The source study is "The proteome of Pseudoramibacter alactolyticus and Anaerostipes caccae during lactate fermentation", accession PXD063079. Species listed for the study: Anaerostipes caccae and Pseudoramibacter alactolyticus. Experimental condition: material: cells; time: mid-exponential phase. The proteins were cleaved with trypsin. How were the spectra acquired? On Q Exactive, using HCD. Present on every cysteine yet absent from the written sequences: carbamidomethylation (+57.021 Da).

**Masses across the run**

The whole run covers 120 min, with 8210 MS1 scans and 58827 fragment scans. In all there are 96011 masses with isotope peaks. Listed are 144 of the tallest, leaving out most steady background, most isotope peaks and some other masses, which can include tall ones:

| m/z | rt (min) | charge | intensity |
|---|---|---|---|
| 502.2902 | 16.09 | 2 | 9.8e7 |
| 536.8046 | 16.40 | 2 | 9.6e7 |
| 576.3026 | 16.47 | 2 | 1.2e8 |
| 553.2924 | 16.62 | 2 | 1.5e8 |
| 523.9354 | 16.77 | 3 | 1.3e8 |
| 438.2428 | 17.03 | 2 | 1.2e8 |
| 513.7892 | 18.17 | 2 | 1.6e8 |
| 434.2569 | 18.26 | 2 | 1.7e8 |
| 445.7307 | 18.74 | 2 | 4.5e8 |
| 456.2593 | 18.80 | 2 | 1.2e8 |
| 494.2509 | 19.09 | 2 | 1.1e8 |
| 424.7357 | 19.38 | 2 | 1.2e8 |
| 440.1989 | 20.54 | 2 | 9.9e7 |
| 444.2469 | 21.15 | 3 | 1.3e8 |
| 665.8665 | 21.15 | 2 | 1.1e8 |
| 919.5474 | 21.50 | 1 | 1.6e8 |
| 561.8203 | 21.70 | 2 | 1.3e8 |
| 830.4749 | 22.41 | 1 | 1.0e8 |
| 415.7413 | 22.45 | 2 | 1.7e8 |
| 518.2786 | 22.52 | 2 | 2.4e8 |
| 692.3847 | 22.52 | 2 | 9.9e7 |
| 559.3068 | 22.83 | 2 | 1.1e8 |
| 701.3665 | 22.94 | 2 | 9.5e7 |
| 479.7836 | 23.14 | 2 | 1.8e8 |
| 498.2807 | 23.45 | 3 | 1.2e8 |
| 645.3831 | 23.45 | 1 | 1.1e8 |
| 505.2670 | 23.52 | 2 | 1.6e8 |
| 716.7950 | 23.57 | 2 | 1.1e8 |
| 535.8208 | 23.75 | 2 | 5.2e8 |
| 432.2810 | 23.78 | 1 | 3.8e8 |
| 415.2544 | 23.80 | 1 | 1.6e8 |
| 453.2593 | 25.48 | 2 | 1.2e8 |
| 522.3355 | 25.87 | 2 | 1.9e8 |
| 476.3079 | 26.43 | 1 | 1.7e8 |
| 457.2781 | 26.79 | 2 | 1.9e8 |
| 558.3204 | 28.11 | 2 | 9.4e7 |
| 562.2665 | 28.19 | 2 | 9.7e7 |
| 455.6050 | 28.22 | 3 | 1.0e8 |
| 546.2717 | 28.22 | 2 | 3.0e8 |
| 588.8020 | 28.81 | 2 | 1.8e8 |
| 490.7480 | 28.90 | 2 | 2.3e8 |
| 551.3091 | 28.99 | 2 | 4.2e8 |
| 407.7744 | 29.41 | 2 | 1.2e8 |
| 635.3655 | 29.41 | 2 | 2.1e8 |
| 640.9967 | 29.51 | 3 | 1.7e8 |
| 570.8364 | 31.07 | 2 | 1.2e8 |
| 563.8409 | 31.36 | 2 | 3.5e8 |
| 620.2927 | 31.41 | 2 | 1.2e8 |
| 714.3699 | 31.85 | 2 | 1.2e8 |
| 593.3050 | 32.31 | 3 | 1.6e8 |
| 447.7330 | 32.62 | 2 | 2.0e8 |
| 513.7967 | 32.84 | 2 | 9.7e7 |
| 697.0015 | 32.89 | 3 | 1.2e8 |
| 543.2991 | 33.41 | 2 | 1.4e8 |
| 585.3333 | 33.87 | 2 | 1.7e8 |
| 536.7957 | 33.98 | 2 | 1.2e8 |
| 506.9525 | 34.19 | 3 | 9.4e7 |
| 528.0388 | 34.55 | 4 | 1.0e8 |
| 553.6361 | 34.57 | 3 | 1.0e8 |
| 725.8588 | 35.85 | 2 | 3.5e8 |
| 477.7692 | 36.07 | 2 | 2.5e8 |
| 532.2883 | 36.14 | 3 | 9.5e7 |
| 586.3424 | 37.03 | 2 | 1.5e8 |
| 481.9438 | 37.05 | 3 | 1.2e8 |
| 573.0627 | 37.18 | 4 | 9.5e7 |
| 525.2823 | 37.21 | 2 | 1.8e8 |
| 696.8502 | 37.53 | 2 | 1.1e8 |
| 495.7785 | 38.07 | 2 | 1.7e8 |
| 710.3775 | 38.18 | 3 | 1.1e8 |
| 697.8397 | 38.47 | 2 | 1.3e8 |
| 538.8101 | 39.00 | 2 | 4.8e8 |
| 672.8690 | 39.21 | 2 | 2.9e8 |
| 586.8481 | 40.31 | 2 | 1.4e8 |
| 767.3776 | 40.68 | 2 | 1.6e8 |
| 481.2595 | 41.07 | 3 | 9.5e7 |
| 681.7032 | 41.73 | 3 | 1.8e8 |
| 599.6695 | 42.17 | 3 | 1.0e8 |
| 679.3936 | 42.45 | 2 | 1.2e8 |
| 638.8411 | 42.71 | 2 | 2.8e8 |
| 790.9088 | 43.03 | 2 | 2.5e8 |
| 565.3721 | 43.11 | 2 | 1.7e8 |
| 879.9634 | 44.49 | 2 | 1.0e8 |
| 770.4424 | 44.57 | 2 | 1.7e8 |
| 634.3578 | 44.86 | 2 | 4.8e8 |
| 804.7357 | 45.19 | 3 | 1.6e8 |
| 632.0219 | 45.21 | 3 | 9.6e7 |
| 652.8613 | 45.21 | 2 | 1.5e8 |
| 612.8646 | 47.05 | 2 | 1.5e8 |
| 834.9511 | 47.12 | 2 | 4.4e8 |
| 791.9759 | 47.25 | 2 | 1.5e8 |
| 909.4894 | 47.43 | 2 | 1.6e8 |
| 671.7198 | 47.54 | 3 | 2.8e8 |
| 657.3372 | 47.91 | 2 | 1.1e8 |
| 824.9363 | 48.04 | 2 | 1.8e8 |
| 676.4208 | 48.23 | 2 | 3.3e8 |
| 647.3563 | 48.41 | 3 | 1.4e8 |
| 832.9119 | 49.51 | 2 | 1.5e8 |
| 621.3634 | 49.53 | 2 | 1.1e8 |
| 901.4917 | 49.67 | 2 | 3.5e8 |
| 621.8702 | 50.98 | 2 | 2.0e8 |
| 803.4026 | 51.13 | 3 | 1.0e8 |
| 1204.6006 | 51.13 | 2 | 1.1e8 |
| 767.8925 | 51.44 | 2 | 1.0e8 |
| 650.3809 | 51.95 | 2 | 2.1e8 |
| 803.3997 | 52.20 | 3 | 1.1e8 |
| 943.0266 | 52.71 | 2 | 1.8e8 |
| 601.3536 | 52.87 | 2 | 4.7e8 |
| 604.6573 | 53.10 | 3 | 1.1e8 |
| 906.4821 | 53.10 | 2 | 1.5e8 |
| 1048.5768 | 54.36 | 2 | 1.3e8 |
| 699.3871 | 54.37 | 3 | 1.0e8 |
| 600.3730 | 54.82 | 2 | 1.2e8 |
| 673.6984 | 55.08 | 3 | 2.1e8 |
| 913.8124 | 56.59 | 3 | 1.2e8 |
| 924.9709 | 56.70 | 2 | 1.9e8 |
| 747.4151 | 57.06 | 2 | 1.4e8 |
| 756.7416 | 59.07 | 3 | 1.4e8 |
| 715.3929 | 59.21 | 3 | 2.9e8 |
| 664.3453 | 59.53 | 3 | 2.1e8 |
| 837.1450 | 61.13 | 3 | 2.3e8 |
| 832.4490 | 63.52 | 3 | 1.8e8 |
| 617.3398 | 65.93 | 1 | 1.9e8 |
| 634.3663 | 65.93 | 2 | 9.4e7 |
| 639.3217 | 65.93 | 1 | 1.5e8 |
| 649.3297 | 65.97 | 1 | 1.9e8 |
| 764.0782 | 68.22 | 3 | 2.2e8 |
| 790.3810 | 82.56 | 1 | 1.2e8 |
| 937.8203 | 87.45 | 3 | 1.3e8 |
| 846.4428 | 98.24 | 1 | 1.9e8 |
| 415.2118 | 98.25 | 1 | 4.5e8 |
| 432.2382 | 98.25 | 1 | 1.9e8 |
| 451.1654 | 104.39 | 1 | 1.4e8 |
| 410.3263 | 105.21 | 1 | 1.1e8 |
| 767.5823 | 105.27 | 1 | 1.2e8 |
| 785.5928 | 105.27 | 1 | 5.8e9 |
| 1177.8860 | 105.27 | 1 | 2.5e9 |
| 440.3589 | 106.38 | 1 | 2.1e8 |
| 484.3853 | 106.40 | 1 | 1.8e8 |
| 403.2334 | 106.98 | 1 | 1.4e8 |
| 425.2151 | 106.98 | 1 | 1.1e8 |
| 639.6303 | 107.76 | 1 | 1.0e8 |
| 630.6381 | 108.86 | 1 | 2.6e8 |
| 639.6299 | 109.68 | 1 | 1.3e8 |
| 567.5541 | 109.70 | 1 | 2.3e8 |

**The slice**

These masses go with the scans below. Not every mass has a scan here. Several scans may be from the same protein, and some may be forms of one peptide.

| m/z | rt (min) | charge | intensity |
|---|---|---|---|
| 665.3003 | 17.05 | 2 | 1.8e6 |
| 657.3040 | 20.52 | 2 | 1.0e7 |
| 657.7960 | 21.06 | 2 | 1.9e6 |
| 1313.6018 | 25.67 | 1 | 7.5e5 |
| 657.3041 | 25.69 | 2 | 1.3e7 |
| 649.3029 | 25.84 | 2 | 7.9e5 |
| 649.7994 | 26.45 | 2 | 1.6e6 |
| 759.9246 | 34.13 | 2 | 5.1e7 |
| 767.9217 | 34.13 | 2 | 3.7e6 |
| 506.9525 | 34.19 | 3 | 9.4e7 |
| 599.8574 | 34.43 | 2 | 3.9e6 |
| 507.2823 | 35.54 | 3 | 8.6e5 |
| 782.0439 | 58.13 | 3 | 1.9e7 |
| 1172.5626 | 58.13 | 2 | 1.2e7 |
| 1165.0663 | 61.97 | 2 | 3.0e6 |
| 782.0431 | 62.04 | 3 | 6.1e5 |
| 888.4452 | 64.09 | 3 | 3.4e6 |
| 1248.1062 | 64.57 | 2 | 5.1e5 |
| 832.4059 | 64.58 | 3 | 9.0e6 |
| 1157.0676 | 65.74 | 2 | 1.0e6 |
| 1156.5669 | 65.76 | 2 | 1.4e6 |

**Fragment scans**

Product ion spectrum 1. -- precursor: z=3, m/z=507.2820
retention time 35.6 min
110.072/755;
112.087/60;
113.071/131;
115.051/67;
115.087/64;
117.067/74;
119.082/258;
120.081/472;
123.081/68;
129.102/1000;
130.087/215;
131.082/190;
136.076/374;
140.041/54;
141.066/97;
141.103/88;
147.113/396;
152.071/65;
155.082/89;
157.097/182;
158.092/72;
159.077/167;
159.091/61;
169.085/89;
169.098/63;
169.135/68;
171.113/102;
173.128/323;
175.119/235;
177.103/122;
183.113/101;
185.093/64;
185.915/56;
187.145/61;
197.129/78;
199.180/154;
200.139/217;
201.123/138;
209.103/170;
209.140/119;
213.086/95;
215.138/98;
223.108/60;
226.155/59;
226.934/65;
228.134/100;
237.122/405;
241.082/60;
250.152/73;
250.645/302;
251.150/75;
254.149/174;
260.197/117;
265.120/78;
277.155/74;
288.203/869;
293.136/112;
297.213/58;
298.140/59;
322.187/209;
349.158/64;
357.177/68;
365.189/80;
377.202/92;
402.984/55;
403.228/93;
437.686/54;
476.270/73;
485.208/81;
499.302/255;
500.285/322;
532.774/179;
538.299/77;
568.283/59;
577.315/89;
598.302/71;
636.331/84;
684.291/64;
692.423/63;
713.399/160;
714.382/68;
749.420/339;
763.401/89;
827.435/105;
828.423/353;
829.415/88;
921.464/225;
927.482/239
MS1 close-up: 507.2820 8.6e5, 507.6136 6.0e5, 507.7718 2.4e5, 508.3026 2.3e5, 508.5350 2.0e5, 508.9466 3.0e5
Candidates, best first: {"GTILAHVDGGVPN(deam)LR": "99%"}
Source protein: Glucose-6-phosphate isomerase (pgi, B0MH85, Anaerostipes caccae)
Annotation:
immonium H	110.072
immonium R-NH3	112.087
a(2)	131.082
b(2)-H2O	141.066
y(1)-NH3	158.092
b(2)	159.077
y(1)	175.119
y(4)++	250.645
b(3)-H2O	254.149
y(2)	288.203
int LAH	322.187
y(3)	403.228
y(4)	500.285
y(10)++	532.774
b(7)	692.423
y(7)	713.399
y(8)	828.423
b(10)	921.464
y(9)	927.482

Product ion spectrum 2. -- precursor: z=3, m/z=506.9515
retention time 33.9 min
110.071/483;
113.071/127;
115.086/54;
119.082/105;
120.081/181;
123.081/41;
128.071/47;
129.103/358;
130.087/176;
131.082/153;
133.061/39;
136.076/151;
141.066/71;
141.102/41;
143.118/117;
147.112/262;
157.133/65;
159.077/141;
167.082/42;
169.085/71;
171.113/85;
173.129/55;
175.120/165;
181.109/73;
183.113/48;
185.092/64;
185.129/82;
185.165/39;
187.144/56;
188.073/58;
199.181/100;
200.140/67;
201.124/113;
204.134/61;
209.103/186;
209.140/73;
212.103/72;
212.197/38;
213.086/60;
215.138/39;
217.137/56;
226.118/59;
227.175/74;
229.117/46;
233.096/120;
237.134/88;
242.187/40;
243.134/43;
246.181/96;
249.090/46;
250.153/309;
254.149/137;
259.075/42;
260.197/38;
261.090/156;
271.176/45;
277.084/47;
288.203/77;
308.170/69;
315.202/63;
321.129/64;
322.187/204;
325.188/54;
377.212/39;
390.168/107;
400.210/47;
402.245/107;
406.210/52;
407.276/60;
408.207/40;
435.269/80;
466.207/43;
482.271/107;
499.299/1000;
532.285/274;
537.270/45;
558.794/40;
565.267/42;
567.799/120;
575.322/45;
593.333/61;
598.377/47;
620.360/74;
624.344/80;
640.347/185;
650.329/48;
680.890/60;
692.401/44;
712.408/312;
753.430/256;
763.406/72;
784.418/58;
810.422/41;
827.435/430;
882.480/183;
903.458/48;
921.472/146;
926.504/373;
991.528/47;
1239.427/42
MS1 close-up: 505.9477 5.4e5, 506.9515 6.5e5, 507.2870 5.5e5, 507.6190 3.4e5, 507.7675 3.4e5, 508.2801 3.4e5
Compared with scan 1, the neutral mass is about 0.99 Da lighter. Shared peaks include that scan's b(2), b(10), y(1) and y(2). Moved by the same mass, divided by the ion's charge: that scan's y(3) to 402.245, y(4) to 499.299, y(4)++ to 250.153, y(7) to 712.408, y(8) to 827.435.
Candidates, best first: {"GTILAHVDGGVPNLR": "99%"}
Source protein: Glucose-6-phosphate isomerase (pgi, B0MH85, Anaerostipes caccae)
Annotation:
immonium H	110.071
a(2)	131.082
b(2)-H2O	141.066
int LA-CO	157.133
b(2)	159.077
y(1)	175.120
int AH-CO	181.109
int LA	185.129
int TI-CO	187.144
int IL-CO	199.181
int AH	209.103
int HV-CO	209.140
int PN	212.103
int TI	215.138
int IL	227.175
int HV	237.134
y(4)++	250.153
b(3)-H2O	254.149
y(2)-NH3	271.176
y(2)	288.203
int AHV	308.170
int LAH	322.187
int PNL	325.188
y(3)	402.245
int ILAH	435.269
y(4)-NH3	482.271
y(4)	499.299
y(10)++	532.285
y(11)-H2O++	558.794
y(11)++	567.799
b(6)-H2O	575.322
b(6)	593.333
y(12)++	624.344
y(13)++	680.890
b(7)	692.401
y(7)	712.408
y(8)-NH3	810.422
y(8)	827.435
b(10)-H2O	903.458
b(10)	921.472
y(9)	926.504

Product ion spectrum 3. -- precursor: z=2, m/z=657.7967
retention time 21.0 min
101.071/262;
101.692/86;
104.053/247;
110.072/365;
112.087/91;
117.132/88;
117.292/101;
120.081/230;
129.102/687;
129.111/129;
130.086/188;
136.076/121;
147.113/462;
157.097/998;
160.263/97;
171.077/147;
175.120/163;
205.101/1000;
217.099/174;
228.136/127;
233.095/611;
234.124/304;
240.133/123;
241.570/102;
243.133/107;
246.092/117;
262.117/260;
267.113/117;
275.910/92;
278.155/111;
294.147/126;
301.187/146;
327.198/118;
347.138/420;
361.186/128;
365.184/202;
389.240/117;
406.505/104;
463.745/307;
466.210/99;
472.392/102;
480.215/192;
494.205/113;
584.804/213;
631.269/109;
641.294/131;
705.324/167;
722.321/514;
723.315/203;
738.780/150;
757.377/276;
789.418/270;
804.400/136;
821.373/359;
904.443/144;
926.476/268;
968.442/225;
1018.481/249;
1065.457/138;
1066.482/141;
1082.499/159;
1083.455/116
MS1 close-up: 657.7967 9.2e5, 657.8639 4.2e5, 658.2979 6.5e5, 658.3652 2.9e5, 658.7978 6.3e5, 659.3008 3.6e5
Candidates, best first: {"TMNFVNQN(deam)AM(ox)K": "90%", "TMNFVN(deam)QNAM(ox)K": "5%"}
Same sequence; the site is what is uncertain.
Source protein: Glucose-6-phosphate isomerase (pgi, B0MH85, Anaerostipes caccae)
Annotation for the leading candidate:
immonium Q	101.071
immonium M	104.053
immonium F	120.081
y(1)-H2O	129.102
y(1)-NH3	130.086
y(1)	147.113
a(2)	205.101
b(2)	233.095
y(2)	294.147
y(3)-CH4SO	301.187
b(3)	347.138
int NFV	361.186
y(3)	365.184
a(4)	466.210
y(4)	480.215
b(4)	494.205
y(6)	722.321
y(7)-CH4SO	757.377
y(7)	821.373
y(8)	968.442
y(9)-NH3	1065.457
y(9)	1082.499

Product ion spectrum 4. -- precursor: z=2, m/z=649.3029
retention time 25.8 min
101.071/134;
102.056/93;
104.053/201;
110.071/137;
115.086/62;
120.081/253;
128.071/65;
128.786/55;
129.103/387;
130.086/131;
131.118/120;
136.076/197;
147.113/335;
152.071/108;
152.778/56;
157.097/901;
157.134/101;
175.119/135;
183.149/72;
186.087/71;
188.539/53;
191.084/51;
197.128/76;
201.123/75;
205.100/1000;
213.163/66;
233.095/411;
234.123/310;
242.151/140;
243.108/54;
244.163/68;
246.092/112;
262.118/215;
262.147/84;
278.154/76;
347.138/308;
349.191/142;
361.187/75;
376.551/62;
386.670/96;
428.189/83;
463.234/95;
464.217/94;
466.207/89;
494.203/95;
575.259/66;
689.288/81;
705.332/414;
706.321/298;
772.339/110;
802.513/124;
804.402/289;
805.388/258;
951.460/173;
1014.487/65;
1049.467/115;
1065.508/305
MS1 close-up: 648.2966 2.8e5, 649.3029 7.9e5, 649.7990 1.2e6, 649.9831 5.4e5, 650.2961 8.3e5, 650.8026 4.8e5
Compared with scan 3, the neutral mass is about 16.99 Da lighter. Shared peaks include scan 3's b(2), b(3), b(4) and y(1). Shifted by that mass: that scan's y(4) to 463.234, y(6) to 705.332, y(7) to 804.402, y(8) to 951.460, y(9) to 1065.508.
Candidates, best first: {"TMNFVNQNAMK": "90%"}
Source protein: Glucose-6-phosphate isomerase (pgi, B0MH85, Anaerostipes caccae)
Annotation:
immonium Q	101.071
immonium M	104.053
immonium F	120.081
y(1)-H2O	129.103
y(1)-NH3	130.086
y(1)	147.113
int NA	186.087
a(2)	205.100
b(2)	233.095
int NF-CO	234.123
int NQ	243.108
int MN	246.092
int NF	262.118
y(2)	278.154
b(3)	347.138
y(3)	349.191
int NFV	361.187
int NQNA	428.189
y(4)	463.234
b(4)	494.203
b(5)-H2O	575.259
y(6)	705.332
y(7)	804.402
y(8)	951.460
y(9)	1065.508

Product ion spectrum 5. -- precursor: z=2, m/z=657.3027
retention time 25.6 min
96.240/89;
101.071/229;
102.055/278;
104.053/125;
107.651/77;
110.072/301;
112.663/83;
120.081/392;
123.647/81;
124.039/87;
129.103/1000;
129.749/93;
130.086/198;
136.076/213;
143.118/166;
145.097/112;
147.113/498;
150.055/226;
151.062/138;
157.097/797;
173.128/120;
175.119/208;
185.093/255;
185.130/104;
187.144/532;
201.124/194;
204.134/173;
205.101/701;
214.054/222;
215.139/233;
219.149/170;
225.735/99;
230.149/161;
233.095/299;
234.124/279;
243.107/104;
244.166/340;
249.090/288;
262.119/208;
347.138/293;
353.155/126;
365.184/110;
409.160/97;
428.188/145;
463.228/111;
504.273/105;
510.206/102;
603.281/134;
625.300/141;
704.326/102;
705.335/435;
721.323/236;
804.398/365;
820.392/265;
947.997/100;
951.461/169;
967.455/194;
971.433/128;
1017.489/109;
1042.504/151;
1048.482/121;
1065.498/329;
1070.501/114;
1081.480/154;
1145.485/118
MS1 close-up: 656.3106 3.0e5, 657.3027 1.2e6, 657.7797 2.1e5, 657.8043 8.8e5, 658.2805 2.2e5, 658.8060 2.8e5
Compared with scan 4, this peptide measures about 16.00 Da heavier. Recurring here: that scan's y(1), y(4), y(6), y(7), y(8) and y(9). Moved by the same mass: that scan's b(2) to 249.090, b(4) to 510.206.
Candidates, best first: {"TM(ox)NFVNQNAMK": "95%"}
Source protein: Glucose-6-phosphate isomerase (pgi, B0MH85, Anaerostipes caccae)
Annotation:
immonium Q	101.071
immonium M	104.053
immonium F	120.081
y(1)-H2O	129.103
y(1)-NH3	130.086
y(1)	147.113
b(2)-CH4SO	185.093
b(2)	249.090
int NQNA	428.188
y(4)	463.228
b(4)	510.206
precursor-CH4SO++	625.300
y(6)	705.335
y(7)	804.398
y(8)	951.461
y(9)-NH3	1048.482
y(9)	1065.498

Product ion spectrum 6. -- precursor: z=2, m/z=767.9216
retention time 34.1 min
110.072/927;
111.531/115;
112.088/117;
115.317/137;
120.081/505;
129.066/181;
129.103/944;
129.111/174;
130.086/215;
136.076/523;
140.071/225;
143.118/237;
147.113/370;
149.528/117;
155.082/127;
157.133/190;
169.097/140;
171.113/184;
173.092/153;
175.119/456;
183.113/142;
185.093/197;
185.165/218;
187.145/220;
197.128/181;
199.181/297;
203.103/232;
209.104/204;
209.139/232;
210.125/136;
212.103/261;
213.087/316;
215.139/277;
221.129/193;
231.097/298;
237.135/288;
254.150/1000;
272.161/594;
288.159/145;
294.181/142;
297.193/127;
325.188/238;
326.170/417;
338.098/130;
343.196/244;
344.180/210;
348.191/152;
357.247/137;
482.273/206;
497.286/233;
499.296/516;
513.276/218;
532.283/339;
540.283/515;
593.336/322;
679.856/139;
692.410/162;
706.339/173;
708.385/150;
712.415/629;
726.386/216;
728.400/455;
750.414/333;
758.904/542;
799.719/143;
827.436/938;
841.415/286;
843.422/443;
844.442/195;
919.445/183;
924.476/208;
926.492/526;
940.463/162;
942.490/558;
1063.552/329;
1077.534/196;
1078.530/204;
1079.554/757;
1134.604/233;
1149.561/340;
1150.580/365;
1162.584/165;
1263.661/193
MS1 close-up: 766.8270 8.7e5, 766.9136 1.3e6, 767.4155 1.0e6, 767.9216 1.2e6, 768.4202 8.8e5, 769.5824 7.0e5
Candidates, best first: not identified

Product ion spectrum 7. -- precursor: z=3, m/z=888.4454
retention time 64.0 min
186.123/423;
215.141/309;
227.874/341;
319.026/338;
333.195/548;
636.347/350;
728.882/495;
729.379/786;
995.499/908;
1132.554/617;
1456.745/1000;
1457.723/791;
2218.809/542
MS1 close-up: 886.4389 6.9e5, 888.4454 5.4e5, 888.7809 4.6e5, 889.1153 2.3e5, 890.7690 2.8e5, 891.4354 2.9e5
Candidates, best first: {"GKGMEILANYEPNLHFISEWWK picked at isotope +1": "60%"}
Source protein: Glucose-6-phosphate isomerase (pgi, B0MH85, Anaerostipes caccae), if the peptide is right
Annotation:
b(2)	186.123
y(2)	333.195
y(11)++	728.882
y(11)++ 13C	729.379
y(7)	995.499
y(8)	1132.554
y(11)	1456.745

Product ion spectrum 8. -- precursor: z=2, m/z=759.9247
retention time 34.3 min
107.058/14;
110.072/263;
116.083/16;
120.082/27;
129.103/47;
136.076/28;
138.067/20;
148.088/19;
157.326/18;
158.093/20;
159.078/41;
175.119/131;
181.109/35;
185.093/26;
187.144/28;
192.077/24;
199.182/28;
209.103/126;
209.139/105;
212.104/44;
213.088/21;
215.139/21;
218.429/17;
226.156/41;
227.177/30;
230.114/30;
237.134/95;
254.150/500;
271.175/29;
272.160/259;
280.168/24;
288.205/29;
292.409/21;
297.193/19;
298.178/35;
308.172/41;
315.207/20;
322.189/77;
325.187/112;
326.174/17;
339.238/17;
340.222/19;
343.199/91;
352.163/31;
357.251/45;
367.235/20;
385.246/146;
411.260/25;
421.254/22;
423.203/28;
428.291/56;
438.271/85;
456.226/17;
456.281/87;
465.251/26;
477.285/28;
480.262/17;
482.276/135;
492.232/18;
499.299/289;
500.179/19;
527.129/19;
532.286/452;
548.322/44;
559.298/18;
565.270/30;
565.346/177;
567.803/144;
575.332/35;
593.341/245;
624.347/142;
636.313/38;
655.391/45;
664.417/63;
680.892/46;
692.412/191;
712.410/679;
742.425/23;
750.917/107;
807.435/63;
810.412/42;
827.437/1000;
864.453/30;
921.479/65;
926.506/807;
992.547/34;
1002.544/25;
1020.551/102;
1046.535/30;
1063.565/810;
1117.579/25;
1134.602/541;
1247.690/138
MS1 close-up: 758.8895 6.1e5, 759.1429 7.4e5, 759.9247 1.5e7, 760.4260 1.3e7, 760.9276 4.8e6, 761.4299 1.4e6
The same neutral mass as scan 2, at another charge and at about the same time. The peaks in common include that scan's y(4), y(7), y(8), y(9), y(10)++, y(11)++, y(12)++ and y(13)++.
Candidates, best first: {"GTILAHVDGGVPNLR": "99%"}
Source protein: Glucose-6-phosphate isomerase (pgi, B0MH85, Anaerostipes caccae)
Annotation:
immonium H	110.072
y(1)-NH3	158.093
b(2)	159.078
y(1)	175.119
int AH-CO	181.109
int TI-CO	187.144
int IL-CO	199.182
int AH	209.103
int HV-CO	209.139
int PN	212.104
int TI	215.139
int IL	227.177
int HV	237.134
b(3)-H2O	254.150
y(2)-NH3	271.175
b(3)	272.160
y(2)	288.205
int AHV	308.172
int LAH	322.189
int PNL	325.187
int HVD	352.163
a(4)	357.251
b(4)-H2O	367.235
b(4)	385.246
int LAHV	421.254
b(5)-H2O	438.271
b(5)	456.281
y(4)-NH3	482.276
y(4)	499.299
y(10)++	532.286
b(12)++	559.298
a(6)	565.346
y(11)++	567.803
b(6)-H2O	575.332
b(6)	593.341
y(12)++	624.347
y(6)	655.391
a(7)	664.417
y(13)++	680.892
b(7)	692.412
y(7)	712.410
precursor-H2O++	750.917
b(8)	807.435
y(8)-NH3	810.412
y(8)	827.437
b(9)	864.453
b(10)	921.479
y(9)	926.506
a(11)	992.547
b(11)-H2O	1002.544
b(11)	1020.551
y(10)-NH3	1046.535
y(10)	1063.565
y(11)	1134.602
y(12)	1247.690

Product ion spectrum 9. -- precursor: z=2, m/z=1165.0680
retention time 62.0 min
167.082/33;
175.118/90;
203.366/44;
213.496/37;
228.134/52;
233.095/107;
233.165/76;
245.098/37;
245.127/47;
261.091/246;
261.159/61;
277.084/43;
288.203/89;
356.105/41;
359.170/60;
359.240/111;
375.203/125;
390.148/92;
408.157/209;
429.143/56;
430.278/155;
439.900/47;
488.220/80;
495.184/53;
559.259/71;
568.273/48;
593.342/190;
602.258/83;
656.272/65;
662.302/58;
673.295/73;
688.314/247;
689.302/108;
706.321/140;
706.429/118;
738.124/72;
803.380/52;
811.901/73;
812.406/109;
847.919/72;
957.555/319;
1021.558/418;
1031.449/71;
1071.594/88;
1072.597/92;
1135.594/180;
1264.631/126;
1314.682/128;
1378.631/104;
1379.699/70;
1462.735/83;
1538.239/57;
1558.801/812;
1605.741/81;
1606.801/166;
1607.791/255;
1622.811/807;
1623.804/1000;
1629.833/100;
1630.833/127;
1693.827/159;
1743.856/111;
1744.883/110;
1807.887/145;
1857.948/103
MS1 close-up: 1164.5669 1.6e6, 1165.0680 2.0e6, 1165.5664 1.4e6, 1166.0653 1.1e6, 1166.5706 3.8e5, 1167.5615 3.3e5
Candidates, best first: {"EMFLNAPFNENPAM(ox)LYAAIR picked at isotope +1": "90%", "EMFLNAPFNENP(ox)AMLYAAIR picked at isotope +1": "5%"}
Same sequence; the site is what is uncertain.
Source protein: Glucose-6-phosphate isomerase (pgi, B0MH85, Anaerostipes caccae)
Annotation for the leading candidate:
y(1)	175.118
int LN	228.134
a(2)	233.095
int FL-CO	233.165
int PF	245.127
b(2)	261.091
int FL	261.159
y(2)	288.203
int PFN	359.170
y(3)	359.240
int FLN	375.203
b(3)-H2O	390.148
b(3)	408.157
y(4)	430.278
y(5)	593.342
int PFNEN	602.258
b(6)-H2O	688.314
b(6)-NH3	689.302
b(6)	706.321
y(6)	706.429
b(7)	803.380
y(14)++	811.901
y(14)++ 13C	812.406
y(9)-CH4SO	957.555
y(9)	1021.558
y(10)-CH4SO	1071.594
y(10)-CH4SO 13C	1072.597
y(10)	1135.594
y(11)	1264.631
y(12)-CH4SO	1314.682
y(14)-CH4SO	1558.801
y(14)-NH3	1605.741
y(14)	1622.811
y(14) 13C	1623.804
y(15)-CH4SO	1629.833
y(15)-CH4SO 13C	1630.833
y(15)	1693.827
y(16)	1807.887

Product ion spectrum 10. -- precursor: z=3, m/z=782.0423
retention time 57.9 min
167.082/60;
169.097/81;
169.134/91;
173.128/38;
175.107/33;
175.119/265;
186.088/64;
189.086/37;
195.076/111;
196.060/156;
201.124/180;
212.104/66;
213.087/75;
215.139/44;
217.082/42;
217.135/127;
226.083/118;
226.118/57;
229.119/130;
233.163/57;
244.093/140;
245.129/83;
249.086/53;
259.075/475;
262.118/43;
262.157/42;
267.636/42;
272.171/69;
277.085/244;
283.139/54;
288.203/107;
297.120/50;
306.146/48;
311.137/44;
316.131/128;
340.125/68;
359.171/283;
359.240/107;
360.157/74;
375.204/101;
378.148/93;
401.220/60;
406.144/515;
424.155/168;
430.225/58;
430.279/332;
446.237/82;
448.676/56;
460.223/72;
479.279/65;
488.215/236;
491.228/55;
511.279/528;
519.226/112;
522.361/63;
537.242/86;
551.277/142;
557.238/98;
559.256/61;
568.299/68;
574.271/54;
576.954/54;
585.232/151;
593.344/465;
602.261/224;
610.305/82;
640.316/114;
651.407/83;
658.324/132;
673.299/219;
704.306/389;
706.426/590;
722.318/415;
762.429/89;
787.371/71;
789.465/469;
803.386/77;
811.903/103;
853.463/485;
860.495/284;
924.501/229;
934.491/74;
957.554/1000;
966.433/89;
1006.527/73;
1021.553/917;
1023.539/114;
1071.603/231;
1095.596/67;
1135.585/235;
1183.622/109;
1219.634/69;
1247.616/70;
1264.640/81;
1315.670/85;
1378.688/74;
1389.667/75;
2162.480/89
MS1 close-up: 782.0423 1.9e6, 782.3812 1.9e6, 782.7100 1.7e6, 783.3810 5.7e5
Candidates, best first: {"EM(ox)FLNAPFNENPAM(ox)LYAAIR": "99%"}
Source protein: Glucose-6-phosphate isomerase (pgi, B0MH85, Anaerostipes caccae)
Annotation:
int AP	169.097
y(1)	175.119
int NA	186.088
int NP	212.104
b(2)-CH4SO	213.087
int PF-CO	217.135
int NE-H2O	226.083
int NE	244.093
int PF	245.129
a(2)	249.086
b(2)-H2O	259.075
int FN	262.118
b(2)	277.085
int NAP	283.139
y(2)	288.203
int YAA	306.146
int PAM(ox)	316.131
int PFN	359.171
y(3)	359.240
b(3)-CH4SO	360.157
int FLN	375.204
b(3)-H2O	406.144
b(3)	424.155
y(4)	430.279
int FLNA	446.237
y(9)-CH4SO++	479.279
int PFNE	488.215
y(9)++	511.279
b(4)-H2O	519.226
b(4)	537.242
y(10)++	568.299
y(5)	593.344
int PFNEN	602.261
b(6)-CH4SO	658.324
b(6)-H2O	704.306
y(6)	706.426
b(6)	722.318
y(7)-CH4SO	789.465
y(14)-NH3++	803.386
y(14)++	811.903
y(7)	853.463
y(8)-CH4SO	860.495
y(8)	924.501
y(9)-CH4SO	957.554
b(8)	966.433
y(9)	1021.553
y(10)-CH4SO	1071.603
y(10)	1135.585
y(11)-NH3	1247.616
y(11)	1264.640
y(12)	1378.688

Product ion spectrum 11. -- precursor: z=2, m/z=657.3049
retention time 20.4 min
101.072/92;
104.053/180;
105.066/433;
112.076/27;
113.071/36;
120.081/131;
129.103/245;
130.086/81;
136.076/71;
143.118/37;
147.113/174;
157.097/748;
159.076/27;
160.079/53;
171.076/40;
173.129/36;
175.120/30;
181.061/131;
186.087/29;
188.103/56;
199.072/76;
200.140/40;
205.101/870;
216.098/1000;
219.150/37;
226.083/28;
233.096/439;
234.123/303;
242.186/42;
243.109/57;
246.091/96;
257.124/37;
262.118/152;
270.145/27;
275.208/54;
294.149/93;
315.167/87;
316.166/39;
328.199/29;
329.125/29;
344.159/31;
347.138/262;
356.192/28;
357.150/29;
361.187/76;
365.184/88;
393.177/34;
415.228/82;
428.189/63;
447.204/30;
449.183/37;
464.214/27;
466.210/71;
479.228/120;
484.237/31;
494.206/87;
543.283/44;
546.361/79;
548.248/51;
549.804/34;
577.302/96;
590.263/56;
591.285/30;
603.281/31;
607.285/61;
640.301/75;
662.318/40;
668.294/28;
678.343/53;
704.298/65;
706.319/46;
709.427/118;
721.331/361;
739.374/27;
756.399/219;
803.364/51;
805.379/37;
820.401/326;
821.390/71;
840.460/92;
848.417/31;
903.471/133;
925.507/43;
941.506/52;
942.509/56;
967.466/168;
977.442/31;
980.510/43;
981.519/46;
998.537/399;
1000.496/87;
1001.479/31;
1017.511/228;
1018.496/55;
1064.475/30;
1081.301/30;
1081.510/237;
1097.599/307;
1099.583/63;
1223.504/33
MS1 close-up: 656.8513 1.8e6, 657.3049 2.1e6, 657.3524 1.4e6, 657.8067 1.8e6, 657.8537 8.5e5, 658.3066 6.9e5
Relative to scan 3, the neutral mass is about 0.98 Da lighter. Shared peaks include that scan's b(2), b(3), b(4), y(1), y(2) and y(3). Moved by the same mass: scan 3's y(4) to 479.228, y(6) to 721.331, y(7) to 820.401, y(8) to 967.466, y(9) to 1081.510.
Candidates, best first: {"TMNFVNQNAM(ox)K": "99%"}
Source protein: Glucose-6-phosphate isomerase (pgi, B0MH85, Anaerostipes caccae)
Annotation:
immonium Q	101.072
immonium M	104.053
immonium F	120.081
y(1)-H2O	129.103
y(1)-NH3	130.086
y(1)	147.113
a(2)	205.101
b(2)	233.096
y(2)	294.149
b(3)-H2O	329.125
b(3)	347.138
int NQN	357.150
int NFV	361.187
y(3)	365.184
y(4)-CH4SO	415.228
int NQNA	428.189
a(4)	466.210
y(4)	479.228
y(8)++	484.237
b(4)	494.206
y(5)-NH3	590.263
y(5)	607.285
y(6)-NH3	704.298
y(6)	721.331
y(7)-CH4SO	756.399
y(7)	820.401
y(8)-CH4SO	903.471
y(8)	967.466
y(9)-CH4SO	1017.511
y(9)-NH3	1064.475
y(9)	1081.510
Probable co-eluting peptide: SQVGTMYGTLKK, charge 2, m/z 656.85; its peaks: b(2) 216.098, y(2) 275.208, b(3) 315.167, y(5) 546.361, y(6) 709.427, y(7) 840.460, y(9) 998.537, y(10) 1097.599

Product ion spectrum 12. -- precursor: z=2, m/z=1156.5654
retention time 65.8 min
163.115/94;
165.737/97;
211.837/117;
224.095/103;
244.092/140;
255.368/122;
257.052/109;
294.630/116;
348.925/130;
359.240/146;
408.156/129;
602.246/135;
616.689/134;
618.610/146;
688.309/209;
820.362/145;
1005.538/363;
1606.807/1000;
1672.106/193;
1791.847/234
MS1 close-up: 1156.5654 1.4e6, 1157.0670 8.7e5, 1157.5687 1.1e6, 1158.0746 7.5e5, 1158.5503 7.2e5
Candidates, best first: {"EMFLNAPFNENPAMLYAAIR": "60%"}
Source protein: Glucose-6-phosphate isomerase (pgi, B0MH85, Anaerostipes caccae), if the peptide is right
Annotation:
int NE	244.092
y(3)	359.240
b(3)	408.156
b(6)-H2O	688.309
y(9)	1005.538
y(14)	1606.807

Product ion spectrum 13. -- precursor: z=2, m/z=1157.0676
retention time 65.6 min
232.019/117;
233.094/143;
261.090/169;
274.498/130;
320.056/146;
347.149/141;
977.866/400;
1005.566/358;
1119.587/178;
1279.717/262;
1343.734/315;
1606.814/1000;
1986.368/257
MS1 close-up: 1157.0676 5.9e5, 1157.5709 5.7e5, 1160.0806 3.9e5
Candidates, best first: {"EMFLNAPFNENPAMLYAAIR picked at isotope +1": "60%"}
Source protein: Glucose-6-phosphate isomerase (pgi, B0MH85, Anaerostipes caccae), if the peptide is right
Annotation:
a(2)	233.094
b(2)	261.090
y(9)	1005.566
y(10)	1119.587
y(14)	1606.814

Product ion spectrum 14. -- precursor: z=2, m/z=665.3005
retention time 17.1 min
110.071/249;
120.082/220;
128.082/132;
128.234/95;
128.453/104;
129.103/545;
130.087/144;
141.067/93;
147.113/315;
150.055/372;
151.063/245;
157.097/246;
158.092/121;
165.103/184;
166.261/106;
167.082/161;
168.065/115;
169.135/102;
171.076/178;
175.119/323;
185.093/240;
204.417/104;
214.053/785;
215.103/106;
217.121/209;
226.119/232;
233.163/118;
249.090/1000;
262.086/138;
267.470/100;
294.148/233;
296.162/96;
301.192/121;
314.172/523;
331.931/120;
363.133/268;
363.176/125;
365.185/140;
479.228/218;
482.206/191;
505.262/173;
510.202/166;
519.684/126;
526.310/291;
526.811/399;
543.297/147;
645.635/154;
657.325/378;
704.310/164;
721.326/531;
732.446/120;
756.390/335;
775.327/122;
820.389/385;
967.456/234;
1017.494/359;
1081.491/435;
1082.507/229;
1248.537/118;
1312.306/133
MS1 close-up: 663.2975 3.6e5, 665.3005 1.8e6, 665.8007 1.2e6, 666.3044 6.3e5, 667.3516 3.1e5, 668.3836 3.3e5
Compared with scan 11, this peptide measures about 15.99 Da heavier. Recurring here: scan 11's y(1), y(2), y(3), y(4) and y(6). Moved by the same mass: scan 11's b(2) to 249.090, b(3) to 363.133, b(4) to 510.202.
Candidates, best first: {"TM(ox)NFVNQNAM(ox)K": "99%"}
Source protein: Glucose-6-phosphate isomerase (pgi, B0MH85, Anaerostipes caccae)
Annotation:
immonium F	120.082
y(1)-H2O	129.103
y(1)-NH3	130.087
y(1)	147.113
b(2)-CH4SO	185.093
b(2)	249.090
y(2)	294.148
b(3)	363.133
y(3)	365.185
y(4)	479.228
a(4)	482.206
b(4)	510.202
y(6)	721.326

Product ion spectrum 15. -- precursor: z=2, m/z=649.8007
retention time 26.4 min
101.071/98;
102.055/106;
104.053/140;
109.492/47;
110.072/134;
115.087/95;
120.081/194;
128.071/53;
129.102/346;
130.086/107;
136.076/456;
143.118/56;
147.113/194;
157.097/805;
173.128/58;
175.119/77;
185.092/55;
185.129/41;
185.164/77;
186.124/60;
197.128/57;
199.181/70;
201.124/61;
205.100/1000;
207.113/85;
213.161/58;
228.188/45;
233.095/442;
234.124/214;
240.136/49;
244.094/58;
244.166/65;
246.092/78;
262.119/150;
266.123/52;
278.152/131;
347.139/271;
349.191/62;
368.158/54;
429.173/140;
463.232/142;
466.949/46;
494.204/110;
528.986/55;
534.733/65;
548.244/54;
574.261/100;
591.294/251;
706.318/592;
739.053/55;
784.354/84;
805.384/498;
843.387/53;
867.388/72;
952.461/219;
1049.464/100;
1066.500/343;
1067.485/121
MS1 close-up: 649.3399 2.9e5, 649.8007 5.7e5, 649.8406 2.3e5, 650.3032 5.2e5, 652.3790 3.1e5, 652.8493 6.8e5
Against scan 4, the neutral mass is about 1.00 Da heavier. Shared peaks include scan 4's b(2), b(3), b(4), y(1), y(2), y(3) and y(4). Shifted by that mass: that scan's y(6) to 706.318, y(7) to 805.384, y(8) to 952.461, y(9) to 1066.500.
Candidates, best first: {"TMNFVN(deam)QNAMK": "98%"}
Source protein: Glucose-6-phosphate isomerase (pgi, B0MH85, Anaerostipes caccae)
Annotation:
immonium Q	101.071
immonium M	104.053
immonium F	120.081
y(1)-H2O	129.102
y(1)-NH3	130.086
y(1)	147.113
a(2)	205.100
b(2)	233.095
int NF-CO	234.124
int N(deam)Q	244.094
int MN	246.092
int NF	262.119
y(2)	278.152
b(3)	347.139
y(3)	349.191
int N(deam)QNA	429.173
y(4)	463.232
b(4)	494.204
y(5)-NH3	574.261
y(5)	591.294
y(6)	706.318
y(7)	805.384
y(8)	952.461
y(9)-NH3	1049.464
y(9)	1066.500

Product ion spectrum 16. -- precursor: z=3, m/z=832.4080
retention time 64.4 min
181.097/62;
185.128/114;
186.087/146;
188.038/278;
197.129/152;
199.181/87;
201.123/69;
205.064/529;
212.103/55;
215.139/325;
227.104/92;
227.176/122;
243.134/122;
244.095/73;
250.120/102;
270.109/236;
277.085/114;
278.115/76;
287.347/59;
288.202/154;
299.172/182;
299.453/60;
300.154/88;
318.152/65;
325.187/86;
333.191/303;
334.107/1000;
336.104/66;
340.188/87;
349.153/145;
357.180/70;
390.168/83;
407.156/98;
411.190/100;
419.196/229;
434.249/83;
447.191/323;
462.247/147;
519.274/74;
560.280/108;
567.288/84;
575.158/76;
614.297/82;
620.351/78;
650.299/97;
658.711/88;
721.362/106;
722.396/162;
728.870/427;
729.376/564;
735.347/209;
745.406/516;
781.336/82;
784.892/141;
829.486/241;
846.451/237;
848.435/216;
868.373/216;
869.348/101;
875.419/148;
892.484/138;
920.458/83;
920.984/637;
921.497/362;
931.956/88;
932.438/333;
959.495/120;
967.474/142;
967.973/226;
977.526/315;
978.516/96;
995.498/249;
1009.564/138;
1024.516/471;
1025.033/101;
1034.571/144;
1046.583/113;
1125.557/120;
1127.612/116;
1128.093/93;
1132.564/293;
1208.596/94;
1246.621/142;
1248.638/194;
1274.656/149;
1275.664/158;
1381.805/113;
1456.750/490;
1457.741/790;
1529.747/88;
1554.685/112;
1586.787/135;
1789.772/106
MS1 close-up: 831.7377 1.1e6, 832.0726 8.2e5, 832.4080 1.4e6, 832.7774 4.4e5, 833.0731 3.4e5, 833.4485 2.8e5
Candidates, best first: {"GM(ox)EILANYEPN(deam)LHFISEWWK picked at isotope +1": "55%", "GM(ox)EILANYEPNLHFISEWWK picked at isotope +2": "30%"}
A deamidated peptide is hard to tell from a heavier isotope of the unmodified one.
Source protein: Glucose-6-phosphate isomerase (pgi, B0MH85, Anaerostipes caccae)
Annotation for the leading candidate:
b(2)	205.064
b(3)-CH4SO	270.109
int LAN	299.172
y(2)	333.191
b(3)	334.107
int ANY	349.153
int M(ox)EI	390.168
int NYE	407.156
a(4)	419.196
b(4)	447.191
y(3)	519.274
b(5)	560.280
y(11)++	729.376
y(5)	735.347
y(12)-H2O++	784.892
y(6)	848.435
y(13)++	875.419
y(14)++	932.438
y(15)++	967.973
y(7)	995.498
y(16)++	1024.516
y(8)	1132.564
y(11)	1457.741
y(12)	1586.787

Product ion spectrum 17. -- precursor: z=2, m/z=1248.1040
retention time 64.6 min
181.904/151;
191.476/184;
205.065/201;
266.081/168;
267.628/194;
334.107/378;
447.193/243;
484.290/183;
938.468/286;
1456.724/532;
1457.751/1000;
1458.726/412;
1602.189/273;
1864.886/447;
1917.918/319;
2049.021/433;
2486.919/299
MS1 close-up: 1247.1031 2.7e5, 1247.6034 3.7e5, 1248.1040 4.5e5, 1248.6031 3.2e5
Candidates, best first: {"GM(ox)EILANYEPNLHFISEWWK picked at isotope +2": "60%"}
Source protein: Glucose-6-phosphate isomerase (pgi, B0MH85, Anaerostipes caccae), if the peptide is right
Annotation:
b(2)	205.065
b(3)	334.107
b(4)	447.193
y(11)	1456.724

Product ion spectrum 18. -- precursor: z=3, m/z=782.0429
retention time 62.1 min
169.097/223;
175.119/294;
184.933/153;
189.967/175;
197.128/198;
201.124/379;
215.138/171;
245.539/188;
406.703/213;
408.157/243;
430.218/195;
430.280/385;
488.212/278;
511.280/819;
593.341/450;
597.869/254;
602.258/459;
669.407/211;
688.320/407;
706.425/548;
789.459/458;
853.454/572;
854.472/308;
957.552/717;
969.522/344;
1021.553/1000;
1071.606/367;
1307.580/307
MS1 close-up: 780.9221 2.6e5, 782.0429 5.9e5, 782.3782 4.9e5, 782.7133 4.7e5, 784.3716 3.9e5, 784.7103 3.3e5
Same precursor as scan 10, but 4 min later. Recurring here: that scan's y(1), y(4), y(5), y(6), y(7), y(9) and y(9)++.
Candidates, best first: {"EM(ox)FLNAPFNENPAM(ox)LYAAIR": "85%"}
Source protein: Glucose-6-phosphate isomerase (pgi, B0MH85, Anaerostipes caccae)
Annotation:
y(1)	175.119
y(4)	430.280
int PFNE	488.212
y(9)++	511.280
y(5)	593.341
int PFNEN	602.258
y(6)	706.425
y(7)-CH4SO	789.459
y(7)	853.454
y(9)-CH4SO	957.552
y(9)	1021.553

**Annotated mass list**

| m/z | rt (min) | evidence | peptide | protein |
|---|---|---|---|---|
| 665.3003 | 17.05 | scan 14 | TM(ox)NFVNQNAM(ox)K | pgi |
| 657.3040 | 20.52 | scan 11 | TMNFVNQNAM(ox)K | pgi |
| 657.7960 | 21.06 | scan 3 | TMNFVNQN(deam)AM(ox)K (site uncertain) | pgi |
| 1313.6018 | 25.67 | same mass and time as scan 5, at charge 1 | TM(ox)NFVNQNAMK | pgi |
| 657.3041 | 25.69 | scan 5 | TM(ox)NFVNQNAMK | pgi |
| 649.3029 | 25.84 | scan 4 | TMNFVNQNAMK | pgi |
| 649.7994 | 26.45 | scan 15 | TMNFVN(deam)QNAMK | pgi |
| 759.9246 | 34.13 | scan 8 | GTILAHVDGGVPNLR | pgi |
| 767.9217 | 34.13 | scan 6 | unassigned | - |
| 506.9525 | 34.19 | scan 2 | GTILAHVDGGVPNLR | pgi |
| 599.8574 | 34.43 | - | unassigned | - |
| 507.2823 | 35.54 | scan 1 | GTILAHVDGGVPN(deam)LR | pgi |
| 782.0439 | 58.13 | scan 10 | EM(ox)FLNAPFNENPAM(ox)LYAAIR | pgi |
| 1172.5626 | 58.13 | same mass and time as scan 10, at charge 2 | EM(ox)FLNAPFNENPAM(ox)LYAAIR | pgi |
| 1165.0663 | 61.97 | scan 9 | EMFLNAPFNENPAM(ox)LYAAIR picked at isotope +1 (site uncertain) | pgi |
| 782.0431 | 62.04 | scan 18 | EM(ox)FLNAPFNENPAM(ox)LYAAIR | pgi |
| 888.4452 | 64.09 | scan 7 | GKGMEILANYEPNLHFISEWWK picked at isotope +1 (uncertain) | pgi, if the peptide is right |
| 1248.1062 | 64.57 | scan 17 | GM(ox)EILANYEPNLHFISEWWK picked at isotope +2 (uncertain) | pgi, if the peptide is right |
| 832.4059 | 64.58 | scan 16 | GM(ox)EILANYEPN(deam)LHFISEWWK picked at isotope +1 (uncertain) | pgi |
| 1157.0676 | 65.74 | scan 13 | EMFLNAPFNENPAMLYAAIR picked at isotope +1 (uncertain) | pgi, if the peptide is right |
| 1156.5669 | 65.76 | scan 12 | EMFLNAPFNENPAMLYAAIR (uncertain) | pgi, if the peptide is right |

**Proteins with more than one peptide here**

- Scans 1, 2, 3, 4, 5, 8, 9, 10, 11, 14, 15, 16 and 18: 4 peptides of Glucose-6-phosphate isomerase (pgi, B0MH85, Anaerostipes caccae). These scans cover residues 238-257, 266-285 and 357-382 of its 448 residues. Scans 7, 12, 13 and 17 may belong here too.